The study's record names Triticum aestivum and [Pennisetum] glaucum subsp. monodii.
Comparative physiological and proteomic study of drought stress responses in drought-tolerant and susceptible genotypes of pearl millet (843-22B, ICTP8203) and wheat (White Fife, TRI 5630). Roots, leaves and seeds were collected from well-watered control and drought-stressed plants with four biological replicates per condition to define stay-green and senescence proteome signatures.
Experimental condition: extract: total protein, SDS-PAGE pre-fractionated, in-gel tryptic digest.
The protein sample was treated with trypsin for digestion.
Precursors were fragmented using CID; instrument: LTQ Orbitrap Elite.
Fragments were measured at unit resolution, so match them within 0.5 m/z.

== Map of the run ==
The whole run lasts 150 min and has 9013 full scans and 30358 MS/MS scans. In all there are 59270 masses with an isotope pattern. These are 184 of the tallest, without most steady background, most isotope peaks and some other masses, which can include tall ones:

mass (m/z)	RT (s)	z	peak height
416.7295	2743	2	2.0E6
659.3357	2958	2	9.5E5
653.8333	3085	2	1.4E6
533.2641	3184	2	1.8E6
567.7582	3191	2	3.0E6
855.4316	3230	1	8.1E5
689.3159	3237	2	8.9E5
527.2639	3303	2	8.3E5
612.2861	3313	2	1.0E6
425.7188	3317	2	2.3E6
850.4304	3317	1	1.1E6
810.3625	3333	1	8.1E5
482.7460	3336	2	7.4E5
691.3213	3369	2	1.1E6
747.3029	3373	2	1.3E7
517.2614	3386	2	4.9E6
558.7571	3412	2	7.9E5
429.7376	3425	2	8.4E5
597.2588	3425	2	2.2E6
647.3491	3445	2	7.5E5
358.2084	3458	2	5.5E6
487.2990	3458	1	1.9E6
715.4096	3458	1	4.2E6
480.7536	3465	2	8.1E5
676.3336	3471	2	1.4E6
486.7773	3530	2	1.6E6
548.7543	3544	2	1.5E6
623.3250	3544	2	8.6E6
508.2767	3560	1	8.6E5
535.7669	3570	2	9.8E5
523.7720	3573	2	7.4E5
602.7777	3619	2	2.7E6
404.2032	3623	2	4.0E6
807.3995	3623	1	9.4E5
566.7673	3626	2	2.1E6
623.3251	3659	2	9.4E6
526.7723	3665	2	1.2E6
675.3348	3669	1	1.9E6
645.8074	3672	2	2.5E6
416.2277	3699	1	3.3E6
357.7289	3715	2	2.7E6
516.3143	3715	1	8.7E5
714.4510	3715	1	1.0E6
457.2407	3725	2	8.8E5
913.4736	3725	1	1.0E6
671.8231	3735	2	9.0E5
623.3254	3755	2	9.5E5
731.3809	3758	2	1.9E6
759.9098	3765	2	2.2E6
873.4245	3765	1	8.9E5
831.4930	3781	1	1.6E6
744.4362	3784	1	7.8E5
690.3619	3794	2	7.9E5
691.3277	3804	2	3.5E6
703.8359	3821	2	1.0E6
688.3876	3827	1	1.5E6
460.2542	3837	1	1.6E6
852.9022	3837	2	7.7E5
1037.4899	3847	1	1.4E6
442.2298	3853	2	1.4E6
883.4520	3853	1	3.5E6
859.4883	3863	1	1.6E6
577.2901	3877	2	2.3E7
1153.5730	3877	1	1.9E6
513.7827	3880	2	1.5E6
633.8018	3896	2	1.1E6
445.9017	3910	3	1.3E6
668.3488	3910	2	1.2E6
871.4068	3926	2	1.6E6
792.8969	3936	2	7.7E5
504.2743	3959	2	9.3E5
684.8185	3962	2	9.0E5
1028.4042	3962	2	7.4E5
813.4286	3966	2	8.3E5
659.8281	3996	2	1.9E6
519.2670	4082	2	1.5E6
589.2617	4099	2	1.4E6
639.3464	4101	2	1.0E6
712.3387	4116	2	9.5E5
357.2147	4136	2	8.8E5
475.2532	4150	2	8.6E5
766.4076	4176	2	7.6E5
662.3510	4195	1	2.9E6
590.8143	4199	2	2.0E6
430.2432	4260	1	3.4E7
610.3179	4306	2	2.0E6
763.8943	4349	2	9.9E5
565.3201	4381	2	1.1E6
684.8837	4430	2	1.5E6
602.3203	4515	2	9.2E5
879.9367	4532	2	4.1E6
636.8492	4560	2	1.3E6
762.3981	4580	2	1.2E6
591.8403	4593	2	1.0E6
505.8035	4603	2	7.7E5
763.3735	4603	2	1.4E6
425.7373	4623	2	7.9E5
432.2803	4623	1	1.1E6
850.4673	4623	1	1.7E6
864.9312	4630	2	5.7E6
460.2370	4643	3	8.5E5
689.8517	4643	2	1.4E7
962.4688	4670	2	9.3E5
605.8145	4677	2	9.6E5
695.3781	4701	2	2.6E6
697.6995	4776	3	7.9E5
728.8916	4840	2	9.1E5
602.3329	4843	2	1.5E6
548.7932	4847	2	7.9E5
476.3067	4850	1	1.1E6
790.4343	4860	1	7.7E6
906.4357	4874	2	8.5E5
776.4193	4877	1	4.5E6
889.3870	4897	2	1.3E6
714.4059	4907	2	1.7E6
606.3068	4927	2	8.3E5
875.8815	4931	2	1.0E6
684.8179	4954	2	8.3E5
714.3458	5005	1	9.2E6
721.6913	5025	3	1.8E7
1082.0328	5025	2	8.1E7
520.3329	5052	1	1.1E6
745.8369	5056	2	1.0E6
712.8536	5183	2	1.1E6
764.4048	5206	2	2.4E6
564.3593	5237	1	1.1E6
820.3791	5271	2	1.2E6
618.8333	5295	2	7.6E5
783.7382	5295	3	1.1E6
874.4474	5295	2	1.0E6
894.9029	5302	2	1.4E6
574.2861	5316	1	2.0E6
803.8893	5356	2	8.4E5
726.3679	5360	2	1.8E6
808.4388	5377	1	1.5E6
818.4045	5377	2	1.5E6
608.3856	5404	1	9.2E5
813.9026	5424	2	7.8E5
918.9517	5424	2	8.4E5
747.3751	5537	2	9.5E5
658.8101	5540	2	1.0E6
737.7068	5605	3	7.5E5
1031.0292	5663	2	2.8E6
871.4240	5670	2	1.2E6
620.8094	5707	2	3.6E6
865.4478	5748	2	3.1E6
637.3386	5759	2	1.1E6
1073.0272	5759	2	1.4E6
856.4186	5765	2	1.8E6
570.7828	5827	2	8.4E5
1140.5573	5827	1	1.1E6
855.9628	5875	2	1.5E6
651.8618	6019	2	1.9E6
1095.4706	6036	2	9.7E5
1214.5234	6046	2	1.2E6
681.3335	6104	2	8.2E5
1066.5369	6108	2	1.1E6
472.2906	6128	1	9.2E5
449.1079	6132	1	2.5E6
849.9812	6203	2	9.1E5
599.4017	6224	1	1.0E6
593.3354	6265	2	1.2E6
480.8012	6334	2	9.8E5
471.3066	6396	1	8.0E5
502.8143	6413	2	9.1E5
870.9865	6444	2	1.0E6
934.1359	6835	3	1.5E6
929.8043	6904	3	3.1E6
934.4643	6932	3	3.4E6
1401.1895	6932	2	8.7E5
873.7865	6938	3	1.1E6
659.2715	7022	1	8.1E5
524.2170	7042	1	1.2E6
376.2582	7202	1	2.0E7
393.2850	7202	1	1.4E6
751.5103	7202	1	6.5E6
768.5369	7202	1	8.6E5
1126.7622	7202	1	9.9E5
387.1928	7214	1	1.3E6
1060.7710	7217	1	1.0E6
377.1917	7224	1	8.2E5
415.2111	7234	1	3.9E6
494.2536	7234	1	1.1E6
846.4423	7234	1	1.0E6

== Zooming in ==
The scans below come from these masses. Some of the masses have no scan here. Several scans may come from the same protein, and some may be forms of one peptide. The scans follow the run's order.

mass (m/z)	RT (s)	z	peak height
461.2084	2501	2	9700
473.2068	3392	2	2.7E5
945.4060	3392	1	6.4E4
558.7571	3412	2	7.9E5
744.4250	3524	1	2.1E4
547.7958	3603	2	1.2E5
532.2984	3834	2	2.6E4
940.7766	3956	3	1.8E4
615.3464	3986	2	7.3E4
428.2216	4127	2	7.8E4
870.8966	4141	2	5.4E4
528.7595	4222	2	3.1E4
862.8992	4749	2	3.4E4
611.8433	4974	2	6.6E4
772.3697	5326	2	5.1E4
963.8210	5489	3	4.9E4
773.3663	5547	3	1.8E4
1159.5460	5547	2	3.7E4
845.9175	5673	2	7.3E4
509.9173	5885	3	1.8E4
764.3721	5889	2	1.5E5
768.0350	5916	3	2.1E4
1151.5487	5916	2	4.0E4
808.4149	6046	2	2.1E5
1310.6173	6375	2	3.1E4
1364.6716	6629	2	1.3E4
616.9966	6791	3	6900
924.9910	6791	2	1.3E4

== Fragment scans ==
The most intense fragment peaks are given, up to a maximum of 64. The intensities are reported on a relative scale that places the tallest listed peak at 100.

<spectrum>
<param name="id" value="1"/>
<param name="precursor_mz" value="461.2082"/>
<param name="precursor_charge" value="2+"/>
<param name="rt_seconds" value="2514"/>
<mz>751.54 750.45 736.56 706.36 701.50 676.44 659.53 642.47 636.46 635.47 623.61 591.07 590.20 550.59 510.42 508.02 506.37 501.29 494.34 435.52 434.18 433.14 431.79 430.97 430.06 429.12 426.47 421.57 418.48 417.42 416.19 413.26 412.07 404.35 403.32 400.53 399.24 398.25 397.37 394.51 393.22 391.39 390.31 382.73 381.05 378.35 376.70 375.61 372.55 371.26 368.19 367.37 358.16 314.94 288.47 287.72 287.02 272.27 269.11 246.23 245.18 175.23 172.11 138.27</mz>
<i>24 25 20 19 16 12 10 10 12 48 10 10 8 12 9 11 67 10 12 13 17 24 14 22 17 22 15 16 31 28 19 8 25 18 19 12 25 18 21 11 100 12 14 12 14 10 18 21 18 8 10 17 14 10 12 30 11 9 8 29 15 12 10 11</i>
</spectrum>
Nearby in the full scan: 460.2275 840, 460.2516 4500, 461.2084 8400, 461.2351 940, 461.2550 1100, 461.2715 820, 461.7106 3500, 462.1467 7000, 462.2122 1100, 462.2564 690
Best match: GNDEIM[Oxidation]AR
Reliability: firm, 99%
Alternative assignments: nothing close
Peak annotations:
172.11,b2
175.23,y1
246.23,y2
269.11,b3-H2O
393.22,y3
399.24,b4-NH3
416.19,b4
506.37,y4
635.47,y5
636.46,y5 isotope
750.45,y6

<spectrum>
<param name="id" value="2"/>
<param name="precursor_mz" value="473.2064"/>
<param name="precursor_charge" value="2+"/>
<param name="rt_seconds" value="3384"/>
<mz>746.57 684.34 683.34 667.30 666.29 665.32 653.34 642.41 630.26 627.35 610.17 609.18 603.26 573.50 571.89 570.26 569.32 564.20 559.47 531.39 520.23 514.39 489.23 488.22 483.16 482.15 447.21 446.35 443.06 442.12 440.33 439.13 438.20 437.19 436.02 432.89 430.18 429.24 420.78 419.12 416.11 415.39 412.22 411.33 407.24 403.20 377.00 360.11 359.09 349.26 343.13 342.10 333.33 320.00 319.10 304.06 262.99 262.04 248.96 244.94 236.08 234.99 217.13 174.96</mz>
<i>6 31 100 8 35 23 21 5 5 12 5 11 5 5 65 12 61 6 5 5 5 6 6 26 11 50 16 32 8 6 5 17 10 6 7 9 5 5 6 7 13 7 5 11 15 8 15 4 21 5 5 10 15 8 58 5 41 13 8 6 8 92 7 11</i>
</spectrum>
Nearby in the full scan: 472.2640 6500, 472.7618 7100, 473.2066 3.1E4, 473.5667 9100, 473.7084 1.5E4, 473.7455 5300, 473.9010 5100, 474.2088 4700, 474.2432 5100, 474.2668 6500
Best match: DFNSYGSR
Reliability: firm, 99%
Alternative assignments: nothing close
Peak annotations:
174.96,y1
234.99,a2
262.04,y2
262.99,b2
319.10,y3
342.10,y6++
359.09,b3-H2O
377.00,b3
482.15,y4
483.16,y4 isotope
569.32,y5
570.26,y5 isotope
609.18,b5-H2O
627.35,b5
665.32,y6-H2O
683.34,y6
684.34,y6 isotope

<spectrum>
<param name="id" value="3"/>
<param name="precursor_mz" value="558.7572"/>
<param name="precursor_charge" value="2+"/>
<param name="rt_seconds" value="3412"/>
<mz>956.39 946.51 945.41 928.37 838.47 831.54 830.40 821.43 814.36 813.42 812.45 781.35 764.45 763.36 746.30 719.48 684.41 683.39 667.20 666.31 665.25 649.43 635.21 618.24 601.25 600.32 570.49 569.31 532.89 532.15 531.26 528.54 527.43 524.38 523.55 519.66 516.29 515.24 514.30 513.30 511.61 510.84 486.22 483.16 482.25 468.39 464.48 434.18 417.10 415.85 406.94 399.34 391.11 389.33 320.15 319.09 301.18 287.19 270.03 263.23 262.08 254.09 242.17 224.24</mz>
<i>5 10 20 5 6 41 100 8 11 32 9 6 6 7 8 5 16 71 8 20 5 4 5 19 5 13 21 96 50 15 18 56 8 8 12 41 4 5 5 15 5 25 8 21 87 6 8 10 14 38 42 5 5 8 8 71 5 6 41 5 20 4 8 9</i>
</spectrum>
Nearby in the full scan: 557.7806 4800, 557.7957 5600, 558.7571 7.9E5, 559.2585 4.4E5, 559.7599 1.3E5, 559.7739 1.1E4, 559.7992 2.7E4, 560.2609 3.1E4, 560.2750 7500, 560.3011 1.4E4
Compared with scan 2, this peptide measures about 171.10 Da heavier. Recurring here: scan 2's y2, y3, y4, y5 and y6. Moved by the same mass: that scan's b2 to 434.18 (b3 here).
Best match: K[Carbamyl]DFNSYGSR
Reliability: tentative, 55%
Alternative assignments: [Carbamyl]-KDFNSYGSR (speculative, 35%)
The fragments leave the site open.
Peak annotations under the best match:
262.08,y2
270.03,b2-NH3
287.19,b2
301.18,y3-H2O
319.09,y3
415.85,y7++
417.10,b3-NH3
434.18,b3
482.25,y4
483.16,y4 isotope
531.26,b4-NH3
569.31,y5
570.49,y5 isotope
618.24,b5-NH3
635.21,b5
665.25,y6-H2O
666.31,y6-NH3
667.20,y6-NH3 isotope
683.39,y6
684.41,y6 isotope
781.35,b6-NH3
812.45,y7-H2O
830.40,y7
831.54,y7 isotope
838.47,b7-NH3
928.37,y8-NH3
945.41,y8
946.51,y8 isotope

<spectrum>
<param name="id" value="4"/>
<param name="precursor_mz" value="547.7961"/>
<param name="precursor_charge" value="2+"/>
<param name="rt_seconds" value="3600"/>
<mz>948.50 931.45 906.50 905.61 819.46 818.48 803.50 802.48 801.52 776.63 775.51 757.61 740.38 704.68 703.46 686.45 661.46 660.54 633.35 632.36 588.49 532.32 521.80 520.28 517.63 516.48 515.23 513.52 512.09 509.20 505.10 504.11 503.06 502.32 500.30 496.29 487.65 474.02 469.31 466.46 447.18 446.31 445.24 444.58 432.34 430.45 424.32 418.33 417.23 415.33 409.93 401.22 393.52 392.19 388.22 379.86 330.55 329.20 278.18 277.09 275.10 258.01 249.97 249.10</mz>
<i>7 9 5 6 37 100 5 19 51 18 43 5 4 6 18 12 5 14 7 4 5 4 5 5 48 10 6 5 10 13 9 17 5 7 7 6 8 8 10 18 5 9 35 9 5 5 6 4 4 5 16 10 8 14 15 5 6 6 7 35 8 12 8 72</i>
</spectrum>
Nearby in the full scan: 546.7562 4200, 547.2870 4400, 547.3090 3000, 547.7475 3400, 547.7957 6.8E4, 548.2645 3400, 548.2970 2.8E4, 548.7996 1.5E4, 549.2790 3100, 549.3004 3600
Best match: YLDK[Carbamyl]SGLQK
Reliability: good, 85%
Alternative assignments: nothing close
Peak annotations:
249.10,a2
275.10,y2
277.09,b2
388.22,y3
392.19,b3
409.93,y7++
445.24,y4
446.31,y4 isotope
466.46,y8++
515.23,y5-NH3
532.32,y5
632.36,b5-H2O
633.35,b5-NH3
686.45,y6-NH3
703.46,y6
818.48,y7
819.46,y7 isotope
931.45,y8
948.50,b8

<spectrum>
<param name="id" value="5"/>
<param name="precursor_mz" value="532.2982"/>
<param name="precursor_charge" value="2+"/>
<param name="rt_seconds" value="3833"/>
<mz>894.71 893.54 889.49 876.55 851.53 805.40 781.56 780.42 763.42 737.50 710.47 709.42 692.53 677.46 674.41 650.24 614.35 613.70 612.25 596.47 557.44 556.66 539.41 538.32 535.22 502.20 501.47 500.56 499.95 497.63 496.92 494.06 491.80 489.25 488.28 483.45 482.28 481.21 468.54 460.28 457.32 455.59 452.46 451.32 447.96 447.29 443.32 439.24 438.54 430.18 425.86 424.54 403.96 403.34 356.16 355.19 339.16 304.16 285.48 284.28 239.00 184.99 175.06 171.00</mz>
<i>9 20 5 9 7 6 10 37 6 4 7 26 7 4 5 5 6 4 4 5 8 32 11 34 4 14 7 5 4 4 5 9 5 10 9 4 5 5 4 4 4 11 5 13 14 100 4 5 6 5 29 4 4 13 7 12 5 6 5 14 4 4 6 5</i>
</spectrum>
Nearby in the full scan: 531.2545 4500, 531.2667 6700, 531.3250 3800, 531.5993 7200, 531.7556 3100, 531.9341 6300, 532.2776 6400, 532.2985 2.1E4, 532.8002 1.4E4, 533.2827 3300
Best match: AVIAK[Carbamyl]SFER
Reliability: good, 90%
Alternative assignments: nothing close
Peak annotations:
284.28,b3
304.16,y2
355.19,b4 or y5++
447.29,y7++
451.32,y3
452.46,y3 isotope
538.32,y4
539.41,y4 isotope
596.47,b6-NH3
709.42,y5
710.47,y5 isotope
763.42,y6-NH3
780.42,y6
781.56,y6 isotope
876.55,y7-NH3
889.49,b8
893.54,y7
894.71,y7 isotope

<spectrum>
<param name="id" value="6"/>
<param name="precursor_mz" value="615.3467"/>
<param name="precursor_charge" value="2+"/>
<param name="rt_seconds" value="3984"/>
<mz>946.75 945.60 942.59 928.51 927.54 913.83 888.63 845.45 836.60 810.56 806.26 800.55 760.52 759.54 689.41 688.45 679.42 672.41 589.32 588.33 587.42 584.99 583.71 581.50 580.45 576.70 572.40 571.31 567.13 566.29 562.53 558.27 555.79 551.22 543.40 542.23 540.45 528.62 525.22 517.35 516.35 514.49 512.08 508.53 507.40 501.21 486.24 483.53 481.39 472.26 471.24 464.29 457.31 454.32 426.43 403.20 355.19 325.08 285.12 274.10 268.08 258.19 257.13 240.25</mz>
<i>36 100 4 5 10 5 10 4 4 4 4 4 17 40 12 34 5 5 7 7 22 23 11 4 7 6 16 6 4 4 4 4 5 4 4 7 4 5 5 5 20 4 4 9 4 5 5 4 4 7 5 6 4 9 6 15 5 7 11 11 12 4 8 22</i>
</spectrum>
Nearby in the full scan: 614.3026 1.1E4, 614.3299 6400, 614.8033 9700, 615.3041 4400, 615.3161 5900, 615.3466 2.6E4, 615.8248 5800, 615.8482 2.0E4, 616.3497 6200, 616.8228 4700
Best match: K[Carbamyl]IGEATALEVR
Reliability: fair, 75%
Alternative assignments: [Carbamyl]-KIGEATALEVR (speculative, 15%)
The fragments leave the site open.
Peak annotations under the best match:
257.13,a2 or y2-NH3
268.08,b2-NH3
274.10,y2
285.12,b2
325.08,b3-NH3
403.20,y3
454.32,b4-NH3
471.24,b4
516.35,y4
517.35,y4 isotope
525.22,b5-NH3
542.23,b5
587.42,y5
588.33,y5 isotope
688.45,y6
689.41,y6 isotope
759.54,y7
760.52,y7 isotope
810.56,b8-NH3
888.63,y8
927.54,y9-H2O
945.60,y9
946.75,y9 isotope

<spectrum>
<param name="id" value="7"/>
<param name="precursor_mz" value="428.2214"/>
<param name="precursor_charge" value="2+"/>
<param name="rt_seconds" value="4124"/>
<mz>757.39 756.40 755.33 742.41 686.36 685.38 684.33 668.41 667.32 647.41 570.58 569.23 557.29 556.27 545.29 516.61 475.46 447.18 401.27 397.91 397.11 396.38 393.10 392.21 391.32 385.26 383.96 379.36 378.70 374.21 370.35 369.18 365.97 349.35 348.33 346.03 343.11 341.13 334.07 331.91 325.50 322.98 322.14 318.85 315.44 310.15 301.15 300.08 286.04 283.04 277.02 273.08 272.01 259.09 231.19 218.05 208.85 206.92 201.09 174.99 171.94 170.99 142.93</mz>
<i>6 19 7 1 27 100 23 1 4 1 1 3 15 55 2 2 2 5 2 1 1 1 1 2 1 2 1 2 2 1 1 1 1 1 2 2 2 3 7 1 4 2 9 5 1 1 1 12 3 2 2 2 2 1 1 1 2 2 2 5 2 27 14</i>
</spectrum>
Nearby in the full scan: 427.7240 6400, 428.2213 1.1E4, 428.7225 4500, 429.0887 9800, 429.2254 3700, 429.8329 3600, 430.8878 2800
Best match: VAEFSFR
Reliability: firm, 99%
Alternative assignments: nothing close
Peak annotations:
142.93,a2
170.99,b2
174.99,y1
300.08,b3
322.14,y2
378.70,y6++
447.18,b4
556.27,y4
557.29,y4 isotope
667.32,y5-H2O
668.41,y5-H2O isotope
685.38,y5
686.36,y5 isotope
756.40,y6
757.39,y6 isotope

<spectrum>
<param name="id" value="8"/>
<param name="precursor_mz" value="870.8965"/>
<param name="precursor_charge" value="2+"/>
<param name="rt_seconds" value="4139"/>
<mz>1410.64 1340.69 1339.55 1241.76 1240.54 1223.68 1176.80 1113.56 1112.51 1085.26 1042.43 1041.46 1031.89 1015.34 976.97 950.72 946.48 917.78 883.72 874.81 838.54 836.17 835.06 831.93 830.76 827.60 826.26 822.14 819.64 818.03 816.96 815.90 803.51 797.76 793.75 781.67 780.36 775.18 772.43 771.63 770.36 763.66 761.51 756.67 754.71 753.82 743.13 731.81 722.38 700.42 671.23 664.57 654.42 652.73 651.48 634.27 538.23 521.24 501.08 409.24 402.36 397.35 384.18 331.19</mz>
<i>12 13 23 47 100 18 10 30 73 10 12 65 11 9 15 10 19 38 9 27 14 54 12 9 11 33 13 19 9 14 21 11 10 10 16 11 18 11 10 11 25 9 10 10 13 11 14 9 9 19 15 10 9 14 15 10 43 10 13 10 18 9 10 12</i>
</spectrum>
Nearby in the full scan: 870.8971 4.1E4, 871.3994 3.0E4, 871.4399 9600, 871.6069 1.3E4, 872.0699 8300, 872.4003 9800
Best match: SENAVQANM[Oxidation]ELEFSR
Reliability: firm, 99%
Alternative assignments: nothing close
Peak annotations:
331.19,b3
384.18,b4-H2O
409.24,y3
501.08,b5
521.24,y4-NH3 or y8++
538.23,y4
634.27,y5-NH3
651.48,y5
700.42,b7
780.36,y6
827.60,y14++
1041.46,y8
1042.43,y8 isotope
1112.51,y9
1113.56,y9 isotope
1240.54,y10
1339.55,y11
1340.69,y11 isotope
1410.64,y12

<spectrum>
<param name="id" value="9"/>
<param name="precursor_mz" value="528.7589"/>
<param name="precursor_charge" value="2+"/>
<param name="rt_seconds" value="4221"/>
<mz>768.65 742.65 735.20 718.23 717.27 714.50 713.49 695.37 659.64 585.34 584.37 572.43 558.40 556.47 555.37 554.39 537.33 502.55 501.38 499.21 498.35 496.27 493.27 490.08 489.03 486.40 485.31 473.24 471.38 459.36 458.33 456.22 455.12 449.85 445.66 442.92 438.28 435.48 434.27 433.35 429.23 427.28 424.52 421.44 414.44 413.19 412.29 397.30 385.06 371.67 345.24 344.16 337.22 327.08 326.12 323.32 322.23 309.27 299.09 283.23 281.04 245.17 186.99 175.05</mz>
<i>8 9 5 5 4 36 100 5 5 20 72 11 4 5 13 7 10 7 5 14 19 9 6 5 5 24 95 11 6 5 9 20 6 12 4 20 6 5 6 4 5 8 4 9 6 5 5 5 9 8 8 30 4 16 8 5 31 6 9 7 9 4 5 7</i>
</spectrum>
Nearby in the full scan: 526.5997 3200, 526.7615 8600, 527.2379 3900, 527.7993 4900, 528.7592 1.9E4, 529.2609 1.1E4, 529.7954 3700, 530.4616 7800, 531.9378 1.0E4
Best match: DGK[Carbamyl]EVYFR
Reliability: good, 90%
Alternative assignments: nothing close
Peak annotations:
322.23,y2
326.12,b3-H2O
327.08,b3-NH3
344.16,b3
442.92,y6++
456.22,b4-NH3
473.24,b4
485.31,y3
486.40,y3 isotope
554.39,b5-H2O
555.37,b5-NH3
556.47,b5-NH3 isotope
572.43,b5
584.37,y4
585.34,y4 isotope
695.37,y5-H2O
713.49,y5
714.50,y5 isotope
717.27,b6-H2O

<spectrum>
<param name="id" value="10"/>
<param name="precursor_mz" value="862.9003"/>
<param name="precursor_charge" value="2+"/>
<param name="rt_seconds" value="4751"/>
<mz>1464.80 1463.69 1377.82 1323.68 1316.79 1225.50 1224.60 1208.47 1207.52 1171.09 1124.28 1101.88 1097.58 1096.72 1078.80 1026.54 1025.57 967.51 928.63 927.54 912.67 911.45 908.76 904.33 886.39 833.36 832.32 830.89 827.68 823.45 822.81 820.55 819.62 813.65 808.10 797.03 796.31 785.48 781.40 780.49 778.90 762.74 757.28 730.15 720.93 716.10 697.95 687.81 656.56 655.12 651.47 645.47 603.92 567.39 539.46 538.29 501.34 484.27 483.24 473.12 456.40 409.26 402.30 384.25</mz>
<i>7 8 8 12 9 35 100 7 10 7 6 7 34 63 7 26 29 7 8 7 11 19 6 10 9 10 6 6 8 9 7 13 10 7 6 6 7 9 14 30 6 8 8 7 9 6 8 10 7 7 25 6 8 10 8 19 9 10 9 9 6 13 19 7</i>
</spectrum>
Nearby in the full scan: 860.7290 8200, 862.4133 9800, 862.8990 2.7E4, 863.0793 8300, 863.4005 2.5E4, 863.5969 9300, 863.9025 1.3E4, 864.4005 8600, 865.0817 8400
Compared with scan 8, the neutral mass is about 15.99 Da lighter. The peaks in common include that scan's b5, y3, y4, y5 and y6. Shifted by that mass, divided by the ion's charge: scan 8's y8 to 1025.57, y9 to 1096.72, y10 to 1224.60, y11 to 1323.68, y14++ to 819.62.
Best match: SENAVQANMELEFSR
Reliability: firm, 99%
Alternative assignments: nothing close
Peak annotations:
384.25,b4-H2O
402.30,b4
409.26,y3
456.40,y7++
483.24,b5-H2O
484.27,b5-NH3
501.34,b5
538.29,y4
539.46,y4 isotope
603.92,y10-H2O++
651.47,y5
697.95,y12++
780.49,y6
781.40,y6 isotope
796.31,b8-H2O
819.62,y14++
911.45,y7
927.54,b9-H2O
1025.57,y8
1096.72,y9
1097.58,y9 isotope
1207.52,y10-NH3
1208.47,y10-NH3 isotope
1224.60,y10
1225.50,y10 isotope
1316.79,b12
1323.68,y11
1463.69,b13
1464.80,b13 isotope

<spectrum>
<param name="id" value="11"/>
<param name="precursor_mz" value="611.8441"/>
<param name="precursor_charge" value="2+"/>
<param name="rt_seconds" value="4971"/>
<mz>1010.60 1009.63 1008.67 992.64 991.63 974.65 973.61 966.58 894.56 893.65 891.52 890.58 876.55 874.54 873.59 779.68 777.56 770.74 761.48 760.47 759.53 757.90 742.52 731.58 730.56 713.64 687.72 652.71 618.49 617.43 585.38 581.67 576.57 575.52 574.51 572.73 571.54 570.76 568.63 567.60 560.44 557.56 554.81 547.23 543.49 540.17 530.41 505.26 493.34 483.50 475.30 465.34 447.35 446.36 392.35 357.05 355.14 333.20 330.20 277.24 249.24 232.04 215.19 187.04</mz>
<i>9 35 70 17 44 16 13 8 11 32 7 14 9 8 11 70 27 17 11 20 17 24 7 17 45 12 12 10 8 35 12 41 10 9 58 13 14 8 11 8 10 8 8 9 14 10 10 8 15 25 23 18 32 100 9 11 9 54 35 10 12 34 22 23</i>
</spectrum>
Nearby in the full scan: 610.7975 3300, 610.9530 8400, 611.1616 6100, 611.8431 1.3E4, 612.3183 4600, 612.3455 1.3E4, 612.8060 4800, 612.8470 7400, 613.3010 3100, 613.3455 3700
Best match: TLDYLK[Carbamyl]LTGR
Reliability: good, 90%
Alternative assignments: nothing close
Peak annotations:
215.19,b2
232.04,y2
330.20,b3
333.20,y3
446.36,y4
447.35,y4 isotope
465.34,a4
475.30,b4-H2O
493.34,b4
617.43,y5
618.49,y5 isotope
730.56,y6
731.58,y6 isotope
759.53,b6-H2O
760.47,b6-NH3
761.48,b6-NH3 isotope
777.56,b6
873.59,b7-NH3
874.54,b7-NH3 isotope
876.55,y7-NH3
890.58,b7
891.52,b7 isotope
893.65,y7
894.56,y7 isotope
973.61,b8-H2O
974.65,b8-NH3
991.63,b8
992.64,b8 isotope
1008.67,y8
1009.63,y8 isotope

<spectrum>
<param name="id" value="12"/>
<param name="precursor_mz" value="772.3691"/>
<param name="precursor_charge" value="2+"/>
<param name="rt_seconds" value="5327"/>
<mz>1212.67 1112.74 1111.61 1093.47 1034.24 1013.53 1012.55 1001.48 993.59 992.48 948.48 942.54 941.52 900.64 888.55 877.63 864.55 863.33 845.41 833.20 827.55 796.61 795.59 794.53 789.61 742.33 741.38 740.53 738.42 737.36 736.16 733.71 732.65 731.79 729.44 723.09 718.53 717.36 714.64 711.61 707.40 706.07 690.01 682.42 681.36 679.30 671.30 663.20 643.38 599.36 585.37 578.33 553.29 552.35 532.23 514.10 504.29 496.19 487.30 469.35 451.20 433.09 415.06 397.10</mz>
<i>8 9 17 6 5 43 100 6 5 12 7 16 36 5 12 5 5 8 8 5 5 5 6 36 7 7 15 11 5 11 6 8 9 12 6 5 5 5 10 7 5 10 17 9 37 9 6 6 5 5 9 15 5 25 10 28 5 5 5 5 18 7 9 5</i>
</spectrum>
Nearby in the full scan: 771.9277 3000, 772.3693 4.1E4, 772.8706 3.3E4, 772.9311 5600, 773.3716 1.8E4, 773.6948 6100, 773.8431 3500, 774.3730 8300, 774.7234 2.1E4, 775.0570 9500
Best match: SDETVAM[Oxidation]IETYLR
Reliability: firm, 99%
Alternative assignments: nothing close
Peak annotations:
415.06,b4-H2O
433.09,b4
451.20,y3
504.29,a5
514.10,b5-H2O
532.23,b5
552.35,y4
553.29,y4 isotope
585.37,b6-H2O
681.36,y5
682.42,y5 isotope
794.53,y6
795.59,y6 isotope
845.41,b8-H2O
863.33,b8
941.52,y7
942.54,y7 isotope
992.48,b9
993.59,b9 isotope
1012.55,y8
1013.53,y8 isotope
1093.47,b10
1111.61,y9
1112.74,y9 isotope
1212.67,y10

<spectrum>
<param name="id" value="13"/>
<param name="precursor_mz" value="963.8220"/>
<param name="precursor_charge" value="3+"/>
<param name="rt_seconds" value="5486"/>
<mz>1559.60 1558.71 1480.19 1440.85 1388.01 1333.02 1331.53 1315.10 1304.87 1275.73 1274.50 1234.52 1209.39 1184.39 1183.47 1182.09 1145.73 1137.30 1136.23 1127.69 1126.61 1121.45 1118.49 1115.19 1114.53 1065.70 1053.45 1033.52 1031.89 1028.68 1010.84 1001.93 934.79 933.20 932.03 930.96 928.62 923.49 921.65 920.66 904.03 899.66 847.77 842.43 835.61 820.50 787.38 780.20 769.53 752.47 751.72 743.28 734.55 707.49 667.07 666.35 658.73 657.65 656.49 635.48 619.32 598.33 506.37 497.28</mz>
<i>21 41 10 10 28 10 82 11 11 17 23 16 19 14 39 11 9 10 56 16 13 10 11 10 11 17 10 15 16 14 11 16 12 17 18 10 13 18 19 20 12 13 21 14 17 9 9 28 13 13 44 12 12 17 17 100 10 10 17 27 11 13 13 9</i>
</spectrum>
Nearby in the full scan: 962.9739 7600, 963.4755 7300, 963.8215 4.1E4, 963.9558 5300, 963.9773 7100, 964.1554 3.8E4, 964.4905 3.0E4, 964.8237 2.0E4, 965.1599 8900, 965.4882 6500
Best match: YTIQLPTDVNEIK[Carbamyl]PGQDVTVTTDNGK
Reliability: good, 90%
Alternative assignments: nothing close
Peak annotations:
506.37,b4
619.32,b5
635.48,y6
666.35,y13++
734.55,y7
751.72,y14++
780.20,b13++
835.61,y8
1136.23,y21++
1145.73,b10
1234.52,y12
1274.50,b11
1331.53,y13
1558.71,b13
1559.60,b13 isotope

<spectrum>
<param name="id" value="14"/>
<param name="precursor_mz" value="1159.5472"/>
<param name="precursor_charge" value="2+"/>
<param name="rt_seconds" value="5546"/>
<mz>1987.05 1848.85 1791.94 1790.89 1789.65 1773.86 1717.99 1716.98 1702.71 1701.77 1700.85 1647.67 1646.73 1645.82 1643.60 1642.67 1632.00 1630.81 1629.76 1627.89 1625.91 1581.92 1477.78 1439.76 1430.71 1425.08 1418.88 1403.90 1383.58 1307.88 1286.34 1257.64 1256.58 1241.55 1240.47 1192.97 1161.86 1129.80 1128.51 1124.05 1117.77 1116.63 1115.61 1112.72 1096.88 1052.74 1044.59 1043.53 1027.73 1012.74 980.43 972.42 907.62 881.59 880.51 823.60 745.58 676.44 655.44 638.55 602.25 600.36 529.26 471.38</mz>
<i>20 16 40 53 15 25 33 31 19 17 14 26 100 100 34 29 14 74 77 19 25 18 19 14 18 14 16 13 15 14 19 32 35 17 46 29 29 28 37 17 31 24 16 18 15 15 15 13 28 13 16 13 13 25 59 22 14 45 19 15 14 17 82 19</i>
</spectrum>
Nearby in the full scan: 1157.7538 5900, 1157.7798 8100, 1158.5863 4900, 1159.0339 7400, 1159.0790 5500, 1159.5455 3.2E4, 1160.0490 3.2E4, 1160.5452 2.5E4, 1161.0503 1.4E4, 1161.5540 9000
Best match: ATIANMAPEYGATM[Oxidation]GFFPVDAK
Reliability: firm, 99%
Alternative assignments: nothing close
Peak annotations:
471.38,b5
529.26,y5
600.36,y11++
602.25,b6
655.44,b7-H2O
676.44,y6
823.60,y7 or y15++
880.51,y8
1027.73,y9
1044.59,b10-H2O
1124.05,y21++
1128.51,y10
1256.58,y12
1257.64,y12 isotope
1477.78,b15-H2O
1627.89,y15-H2O
1642.67,b16
1643.60,b16 isotope
1645.82,y15
1646.73,y15 isotope
1716.98,y16
1717.99,y16 isotope
1789.65,b17

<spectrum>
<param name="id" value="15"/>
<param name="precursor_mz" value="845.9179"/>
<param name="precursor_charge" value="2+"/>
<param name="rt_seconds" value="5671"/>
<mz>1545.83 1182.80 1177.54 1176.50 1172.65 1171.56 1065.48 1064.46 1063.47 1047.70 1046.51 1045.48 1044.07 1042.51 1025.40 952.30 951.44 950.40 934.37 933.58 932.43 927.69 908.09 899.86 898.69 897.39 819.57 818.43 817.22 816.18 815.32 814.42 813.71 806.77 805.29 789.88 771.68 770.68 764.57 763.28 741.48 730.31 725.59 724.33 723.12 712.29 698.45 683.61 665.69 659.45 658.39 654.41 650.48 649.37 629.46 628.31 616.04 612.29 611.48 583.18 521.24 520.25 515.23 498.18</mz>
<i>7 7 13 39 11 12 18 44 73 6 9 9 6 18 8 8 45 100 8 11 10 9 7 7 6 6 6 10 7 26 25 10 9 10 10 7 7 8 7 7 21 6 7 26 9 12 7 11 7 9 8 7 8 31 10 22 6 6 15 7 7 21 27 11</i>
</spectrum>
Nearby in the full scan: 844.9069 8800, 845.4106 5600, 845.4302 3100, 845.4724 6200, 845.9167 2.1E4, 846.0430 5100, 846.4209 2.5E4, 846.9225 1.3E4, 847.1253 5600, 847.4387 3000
Best match: DVEK[Carbamyl]ILDWENSATK
Reliability: tentative, 40%
Alternative assignments: nothing close
Peak annotations:
498.18,b4-NH3
515.23,b4
520.25,y5
521.24,y5 isotope
628.31,b5
629.46,b5 isotope
649.37,y6
650.48,y6 isotope
724.33,b6-NH3
741.48,b6
818.43,y7-NH3
819.57,y7-NH3 isotope
932.43,y8-H2O
950.40,y8
951.44,y8 isotope
1025.40,b8-NH3
1042.51,b8
1045.48,y9-H2O
1063.47,y9
1064.46,y9 isotope
1171.56,b9
1172.65,b9 isotope
1176.50,y10
1177.54,y10 isotope

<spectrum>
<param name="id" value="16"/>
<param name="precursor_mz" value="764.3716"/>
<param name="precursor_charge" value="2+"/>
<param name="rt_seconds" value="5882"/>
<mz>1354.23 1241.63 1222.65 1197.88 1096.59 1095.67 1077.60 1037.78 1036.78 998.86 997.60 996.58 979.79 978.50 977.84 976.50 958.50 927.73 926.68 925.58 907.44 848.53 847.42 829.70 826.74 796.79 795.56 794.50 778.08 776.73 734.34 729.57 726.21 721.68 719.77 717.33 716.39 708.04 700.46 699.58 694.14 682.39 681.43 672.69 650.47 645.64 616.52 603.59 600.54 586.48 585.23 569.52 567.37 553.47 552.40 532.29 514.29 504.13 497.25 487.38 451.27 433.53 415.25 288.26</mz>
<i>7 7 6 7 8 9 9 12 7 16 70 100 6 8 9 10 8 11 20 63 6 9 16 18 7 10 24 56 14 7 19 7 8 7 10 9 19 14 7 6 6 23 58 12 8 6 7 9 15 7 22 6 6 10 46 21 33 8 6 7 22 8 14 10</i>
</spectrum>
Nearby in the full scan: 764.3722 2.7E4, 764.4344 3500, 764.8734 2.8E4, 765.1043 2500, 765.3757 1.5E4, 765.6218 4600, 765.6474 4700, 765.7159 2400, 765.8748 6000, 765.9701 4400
Against scan 12, the neutral mass is about 16.00 Da lighter. Recurring here: scan 12's b5, y3, y4, y5 and y6. Moved by the same mass: that scan's b8 to 847.42, b9 to 976.50, y7 to 925.58, y8 to 996.58, y9 to 1095.67.
Best match: SDETVAMIETYLR
Reliability: firm, 99%
Alternative assignments: nothing close
Peak annotations:
288.26,y2
415.25,b4-H2O
451.27,y3
514.29,b5-H2O
532.29,b5
552.40,y4
553.47,y4 isotope
585.23,b6-H2O
681.43,y5
682.39,y5 isotope
716.39,b7-H2O
717.33,b7-H2O isotope
734.34,b7
794.50,y6
795.56,y6 isotope
847.42,b8
848.53,b8 isotope
907.44,y7-H2O
925.58,y7
926.68,y7 isotope
958.50,b9-H2O
976.50,b9
978.50,y8-H2O
996.58,y8
997.60,y8 isotope
1077.60,b10 or y9-H2O
1095.67,y9
1222.65,b11-H2O

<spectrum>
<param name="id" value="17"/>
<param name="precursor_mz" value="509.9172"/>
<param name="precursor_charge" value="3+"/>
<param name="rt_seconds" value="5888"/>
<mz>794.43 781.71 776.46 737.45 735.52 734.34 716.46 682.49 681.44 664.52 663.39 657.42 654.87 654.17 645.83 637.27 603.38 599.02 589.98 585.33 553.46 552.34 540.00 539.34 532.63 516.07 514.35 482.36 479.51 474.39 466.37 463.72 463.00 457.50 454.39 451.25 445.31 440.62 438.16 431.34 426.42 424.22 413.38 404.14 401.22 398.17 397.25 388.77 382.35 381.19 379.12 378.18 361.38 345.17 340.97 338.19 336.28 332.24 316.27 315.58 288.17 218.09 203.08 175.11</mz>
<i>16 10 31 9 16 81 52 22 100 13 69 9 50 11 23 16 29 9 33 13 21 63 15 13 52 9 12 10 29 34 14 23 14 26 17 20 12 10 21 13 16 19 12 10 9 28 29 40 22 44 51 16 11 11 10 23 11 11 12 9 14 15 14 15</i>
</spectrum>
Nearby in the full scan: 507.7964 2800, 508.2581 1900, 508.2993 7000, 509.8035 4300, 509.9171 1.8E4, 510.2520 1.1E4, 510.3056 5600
Same neutral mass as scan 16, at another charge and at about the same time. Recurring here: scan 16's b7, y2, y3, y4, y5 and y6.
Best match: SDETVAMIETYLR
Reliability: firm, 99%
Alternative assignments: nothing close
Peak annotations:
175.11,y1 or a2
203.08,b2
288.17,y2
332.24,b3
424.22,b8++
451.25,y3
539.34,b10++ or y9-H2O++
552.34,y4
553.46,y4 isotope
585.33,b6-H2O
599.02,y10++
603.38,b6
663.39,y11++
681.44,y5
682.49,y5 isotope
734.34,b7
735.52,b7 isotope
794.43,y6

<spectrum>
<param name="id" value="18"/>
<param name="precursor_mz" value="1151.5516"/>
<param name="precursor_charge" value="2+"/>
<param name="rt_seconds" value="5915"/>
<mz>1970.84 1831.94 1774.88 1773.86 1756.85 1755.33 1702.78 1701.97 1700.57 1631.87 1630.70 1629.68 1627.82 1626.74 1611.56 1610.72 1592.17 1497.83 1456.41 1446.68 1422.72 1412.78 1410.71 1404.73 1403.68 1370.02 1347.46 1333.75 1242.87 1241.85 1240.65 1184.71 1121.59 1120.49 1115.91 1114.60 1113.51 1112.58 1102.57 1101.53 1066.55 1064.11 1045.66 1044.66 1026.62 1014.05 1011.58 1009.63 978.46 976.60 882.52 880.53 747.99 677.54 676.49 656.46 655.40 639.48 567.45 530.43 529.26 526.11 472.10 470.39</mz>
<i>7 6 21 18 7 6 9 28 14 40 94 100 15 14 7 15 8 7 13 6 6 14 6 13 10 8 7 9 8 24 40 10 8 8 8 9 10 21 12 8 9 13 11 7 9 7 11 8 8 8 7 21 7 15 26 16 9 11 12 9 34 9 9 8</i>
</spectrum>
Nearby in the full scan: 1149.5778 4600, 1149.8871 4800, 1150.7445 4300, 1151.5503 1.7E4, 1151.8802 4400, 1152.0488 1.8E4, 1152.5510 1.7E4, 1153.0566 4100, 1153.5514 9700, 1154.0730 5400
Against scan 14, this peptide measures about 15.99 Da lighter. The peaks in common include that scan's y5, y6 and y8. Shifted by that mass: that scan's b16 to 1626.74, b17 to 1773.86, y9 to 1011.58, y10 to 1112.58, y12 to 1240.65.
Best match: ATIANMAPEYGATMGFFPVDAK
Reliability: firm, 99%
Alternative assignments: nothing close
Peak annotations:
529.26,y5
530.43,y5 isotope
655.40,b7-H2O
656.46,b7-NH3
676.49,y6
677.54,y6 isotope
880.53,y8
882.52,b9-NH3
1011.58,y9
1044.66,b10-H2O
1101.53,b11-H2O
1102.57,b11-NH3
1112.58,y10
1113.51,y10 isotope
1115.91,y21++
1240.65,y12
1403.68,y13
1404.73,b14-H2O
1422.72,b14
1626.74,b16
1627.82,b16 isotope
1629.68,y15
1630.70,y15 isotope
1756.85,b17-NH3
1773.86,b17
1774.88,b17 isotope
1831.94,y17

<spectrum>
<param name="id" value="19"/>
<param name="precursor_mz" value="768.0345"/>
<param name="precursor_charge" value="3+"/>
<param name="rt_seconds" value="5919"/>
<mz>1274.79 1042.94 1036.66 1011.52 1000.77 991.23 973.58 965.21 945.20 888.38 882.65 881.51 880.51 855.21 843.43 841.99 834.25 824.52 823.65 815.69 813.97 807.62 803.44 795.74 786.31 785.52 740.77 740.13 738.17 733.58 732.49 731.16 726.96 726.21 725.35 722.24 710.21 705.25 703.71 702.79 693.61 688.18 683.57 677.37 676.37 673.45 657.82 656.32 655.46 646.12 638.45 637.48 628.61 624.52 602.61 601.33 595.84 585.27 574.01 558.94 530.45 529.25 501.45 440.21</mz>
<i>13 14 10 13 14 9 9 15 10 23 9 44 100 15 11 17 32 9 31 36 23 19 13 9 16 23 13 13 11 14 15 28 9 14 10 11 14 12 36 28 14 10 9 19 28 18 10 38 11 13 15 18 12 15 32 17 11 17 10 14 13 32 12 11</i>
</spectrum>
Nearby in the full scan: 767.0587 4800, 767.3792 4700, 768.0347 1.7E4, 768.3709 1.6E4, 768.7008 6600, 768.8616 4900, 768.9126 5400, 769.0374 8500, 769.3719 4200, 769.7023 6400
Same neutral mass as scan 18, at another charge and at about the same time. Recurring here: scan 18's y5, y6, y8 and y9.
Best match: ATIANMAPEYGATMGFFPVDAK
Reliability: good, 90%
Alternative assignments: nothing close
Peak annotations:
529.25,y5
595.84,b12++
602.61,b6
655.46,b7-H2O
656.32,b7-NH3
673.45,b7
676.37,y6
813.97,b16++
815.69,y15++
823.65,y7
824.52,y7 isotope
880.51,y8
881.51,y8 isotope
973.58,y18++
1011.52,y9

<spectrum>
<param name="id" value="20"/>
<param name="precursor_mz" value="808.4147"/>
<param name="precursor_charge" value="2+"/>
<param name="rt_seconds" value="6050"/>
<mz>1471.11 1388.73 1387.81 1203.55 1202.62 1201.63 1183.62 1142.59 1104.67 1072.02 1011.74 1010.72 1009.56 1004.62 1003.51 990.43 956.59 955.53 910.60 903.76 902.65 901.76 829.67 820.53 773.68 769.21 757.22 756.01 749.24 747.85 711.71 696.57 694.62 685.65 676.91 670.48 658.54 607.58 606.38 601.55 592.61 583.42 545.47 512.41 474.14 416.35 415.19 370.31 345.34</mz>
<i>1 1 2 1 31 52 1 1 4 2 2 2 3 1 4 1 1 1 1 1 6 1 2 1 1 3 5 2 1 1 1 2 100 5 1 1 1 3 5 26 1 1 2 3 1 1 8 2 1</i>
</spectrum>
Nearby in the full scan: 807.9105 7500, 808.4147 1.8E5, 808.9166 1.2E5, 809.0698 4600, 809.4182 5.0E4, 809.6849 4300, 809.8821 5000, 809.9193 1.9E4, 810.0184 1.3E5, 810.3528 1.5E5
Best match: DIWPTTDEIAEVVK
Reliability: firm, 99%
Alternative assignments: nothing close
Peak annotations:
415.19,b3
416.35,b3 isotope
512.41,b4
601.55,y11++
685.65,y12-H2O++
694.62,y12++
902.65,y8
903.76,y8 isotope
1003.51,y9
1004.62,y9 isotope
1104.67,y10
1201.63,y11
1202.62,y11 isotope
1387.81,y12
1388.73,y12 isotope

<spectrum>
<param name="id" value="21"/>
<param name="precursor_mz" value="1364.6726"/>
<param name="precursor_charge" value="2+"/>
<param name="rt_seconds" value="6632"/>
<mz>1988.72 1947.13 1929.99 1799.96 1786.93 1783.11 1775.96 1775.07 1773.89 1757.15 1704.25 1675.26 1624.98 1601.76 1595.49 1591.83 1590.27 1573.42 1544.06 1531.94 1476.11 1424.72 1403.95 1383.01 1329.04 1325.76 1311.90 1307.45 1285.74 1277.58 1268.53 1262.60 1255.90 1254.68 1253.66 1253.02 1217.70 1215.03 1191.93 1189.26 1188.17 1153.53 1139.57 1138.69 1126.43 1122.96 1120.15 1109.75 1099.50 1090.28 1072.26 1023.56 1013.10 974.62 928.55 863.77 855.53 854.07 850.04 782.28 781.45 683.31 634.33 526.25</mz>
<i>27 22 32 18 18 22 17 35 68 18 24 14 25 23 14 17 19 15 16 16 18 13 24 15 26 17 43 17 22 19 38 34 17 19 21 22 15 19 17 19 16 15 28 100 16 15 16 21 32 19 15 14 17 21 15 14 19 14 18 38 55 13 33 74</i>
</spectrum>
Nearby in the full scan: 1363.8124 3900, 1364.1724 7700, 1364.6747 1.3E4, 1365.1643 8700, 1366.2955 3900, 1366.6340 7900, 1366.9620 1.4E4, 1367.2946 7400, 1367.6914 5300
Best match: SSDQLPINVGDANYDPLFPFGYGLK with an M+1 precursor
Reliability: good, 90%
Alternative assignments: nothing close
Peak annotations:
781.45,y7
855.53,b8
928.55,y8
1023.56,y9-H2O
1099.50,y20++
1126.43,b11
1138.69,y10
1139.57,y10 isotope
1253.66,y11
1254.68,y11 isotope
1311.90,y24-H2O++ or b13
1601.76,y14
1773.89,y16
1775.07,y16 isotope
1799.96,b17

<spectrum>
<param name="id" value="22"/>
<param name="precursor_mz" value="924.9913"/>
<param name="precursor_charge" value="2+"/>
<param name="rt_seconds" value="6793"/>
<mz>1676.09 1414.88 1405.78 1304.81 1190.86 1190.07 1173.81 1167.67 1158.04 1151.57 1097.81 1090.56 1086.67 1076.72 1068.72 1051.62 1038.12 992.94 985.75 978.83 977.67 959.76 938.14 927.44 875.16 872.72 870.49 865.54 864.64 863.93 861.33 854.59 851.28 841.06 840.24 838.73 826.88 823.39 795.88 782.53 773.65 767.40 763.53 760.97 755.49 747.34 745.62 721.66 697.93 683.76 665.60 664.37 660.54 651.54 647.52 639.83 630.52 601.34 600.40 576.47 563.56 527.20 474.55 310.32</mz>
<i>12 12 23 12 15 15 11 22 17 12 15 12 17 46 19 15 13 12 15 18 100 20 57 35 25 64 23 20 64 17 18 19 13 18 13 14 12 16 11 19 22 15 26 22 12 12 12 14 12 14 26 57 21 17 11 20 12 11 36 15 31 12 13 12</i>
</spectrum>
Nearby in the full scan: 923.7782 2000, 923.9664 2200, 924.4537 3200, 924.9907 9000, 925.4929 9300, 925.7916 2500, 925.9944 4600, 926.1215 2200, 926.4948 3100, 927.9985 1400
Best match: DGVTATDLVLTVTQM[Oxidation]LR
Reliability: firm, 99%
Alternative assignments: nothing close
Peak annotations:
563.56,y4
647.52,y5-NH3
660.54,b7
664.37,y5
745.62,y6-H2O or a8
755.49,b8-H2O
763.53,y6
773.65,b8
854.59,b9-H2O
864.64,y7
865.54,y7 isotope
872.72,b9
959.76,y8-H2O
977.67,y8
978.83,y8 isotope
985.75,b10
1068.72,b11-H2O
1076.72,y9
1086.67,b11
1167.67,b12-H2O
1190.07,y10
1304.81,y11
1405.78,y12
1414.88,b14

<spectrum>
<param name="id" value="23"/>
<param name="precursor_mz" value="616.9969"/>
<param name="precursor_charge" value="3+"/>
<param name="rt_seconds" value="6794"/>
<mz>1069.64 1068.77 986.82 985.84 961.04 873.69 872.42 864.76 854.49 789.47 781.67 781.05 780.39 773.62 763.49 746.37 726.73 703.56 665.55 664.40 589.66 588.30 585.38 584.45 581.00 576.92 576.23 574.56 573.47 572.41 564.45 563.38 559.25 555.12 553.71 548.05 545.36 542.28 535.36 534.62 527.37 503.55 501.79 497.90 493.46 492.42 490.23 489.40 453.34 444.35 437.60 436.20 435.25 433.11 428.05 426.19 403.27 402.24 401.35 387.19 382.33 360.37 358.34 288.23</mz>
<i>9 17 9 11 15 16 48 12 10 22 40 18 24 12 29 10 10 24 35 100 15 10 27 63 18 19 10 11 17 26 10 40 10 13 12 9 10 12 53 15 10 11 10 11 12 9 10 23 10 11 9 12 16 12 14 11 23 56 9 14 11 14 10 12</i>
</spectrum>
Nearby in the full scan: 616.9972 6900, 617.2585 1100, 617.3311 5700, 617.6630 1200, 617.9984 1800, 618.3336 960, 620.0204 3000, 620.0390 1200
Same neutral mass as scan 22, in a different charge state and at about the same time. The peaks in common include that scan's b9, y4, y5 and y6.
Best match: DGVTATDLVLTVTQM[Oxidation]LR
Reliability: firm, 99%
Alternative assignments: nothing close
Peak annotations:
288.23,y2
387.19,b8++
435.25,y3
444.35,b5
489.40,y8++
493.46,b10++
545.36,b6 or y4-H2O
563.38,y4
564.45,y4 isotope
584.45,b12-H2O++
664.40,y5
665.55,y5 isotope
703.56,y12++
763.49,y6
781.67,b15++
789.47,y14++
854.49,b9-H2O
872.42,b9

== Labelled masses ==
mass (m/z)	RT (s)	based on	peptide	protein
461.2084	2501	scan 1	GNDEIM[Oxidation]AR	Aconitate hydratase (A0A3B6KT79)
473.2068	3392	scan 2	DFNSYGSR	Aconitate hydratase (A0A3B6KT79)
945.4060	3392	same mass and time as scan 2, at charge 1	DFNSYGSR	Aconitate hydratase (A0A3B6KT79)
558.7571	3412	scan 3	K[Carbamyl]DFNSYGSR (site uncertain)	Aconitate hydratase (A0A3B6KT79)
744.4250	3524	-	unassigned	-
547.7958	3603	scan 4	YLDK[Carbamyl]SGLQK	Aconitate hydratase (A0A3B6KT79)
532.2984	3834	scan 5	AVIAK[Carbamyl]SFER	Aconitate hydratase (A0A3B6KT79)
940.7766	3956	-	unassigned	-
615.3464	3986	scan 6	K[Carbamyl]IGEATALEVR (site uncertain)	Uncharacterized protein (A0A3B5ZX66)
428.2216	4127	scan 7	VAEFSFR	Aconitate hydratase (A0A3B6KT79)
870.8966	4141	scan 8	SENAVQANM[Oxidation]ELEFSR	Aconitate hydratase (A0A3B6KT79)
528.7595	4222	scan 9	DGK[Carbamyl]EVYFR	Aconitate hydratase (A0A3B6KT79)
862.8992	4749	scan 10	SENAVQANMELEFSR	Aconitate hydratase (A0A3B6KT79)
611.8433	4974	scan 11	TLDYLK[Carbamyl]LTGR	Aconitate hydratase (A0A3B6KT79)
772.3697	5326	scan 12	SDETVAM[Oxidation]IETYLR	Aconitate hydratase (A0A3B6KT79)
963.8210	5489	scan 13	YTIQLPTDVNEIK[Carbamyl]PGQDVTVTTDNGK	Aconitate hydratase (A0A3B6KT79)
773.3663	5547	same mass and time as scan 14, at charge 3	ATIANMAPEYGATM[Oxidation]GFFPVDAK	Aconitate hydratase (A0A3B6KT79)
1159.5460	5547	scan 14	ATIANMAPEYGATM[Oxidation]GFFPVDAK	Aconitate hydratase (A0A3B6KT79)
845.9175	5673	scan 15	DVEK[Carbamyl]ILDWENSATK (only a guess)	Aconitate hydratase (A0A3B6KT79), if the peptide is right
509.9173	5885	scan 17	SDETVAMIETYLR	Aconitate hydratase (A0A3B6KT79)
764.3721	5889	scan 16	SDETVAMIETYLR	Aconitate hydratase (A0A3B6KT79)
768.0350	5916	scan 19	ATIANMAPEYGATMGFFPVDAK	Aconitate hydratase (A0A3B6KT79)
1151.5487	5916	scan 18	ATIANMAPEYGATMGFFPVDAK	Aconitate hydratase (A0A3B6KT79)
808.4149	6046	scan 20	DIWPTTDEIAEVVK	Aconitate hydratase (A0A3B6KT79)
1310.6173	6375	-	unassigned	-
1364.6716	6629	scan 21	SSDQLPINVGDANYDPLFPFGYGLK with an M+1 precursor	Uncharacterized protein (A0A3B5ZX66)
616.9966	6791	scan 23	DGVTATDLVLTVTQM[Oxidation]LR	Aconitate hydratase (A0A3B6KT79) (or a close relative)
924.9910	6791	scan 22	DGVTATDLVLTVTQM[Oxidation]LR	Aconitate hydratase (A0A3B6KT79) (or a close relative)

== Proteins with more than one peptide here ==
- Scans 1, 2, 3, 4, 5, 7, 8, 9, 10, 11, 12, 13, 14, 16, 17, 18, 19, 20, 22 and 23: 14 peptides of Aconitate hydratase (LOC123105863, A0A3B6KT79, Triticum aestivum). These scans cover residues 235-249, 353-369, 394-438, 512-518, 581-589, 680-701, 804-812, 814-821, 895-903 and 936-961 of its 995 residues. 1 of the peptides could also come from a close relative. Scan 15 may belong here too.
- Scans 6 and 21: 2 peptides of Uncharacterized protein (LOC123182203, A0A3B5ZX66, Triticum aestivum). These scans cover residues 132-142 and 581-605 of its 614 residues.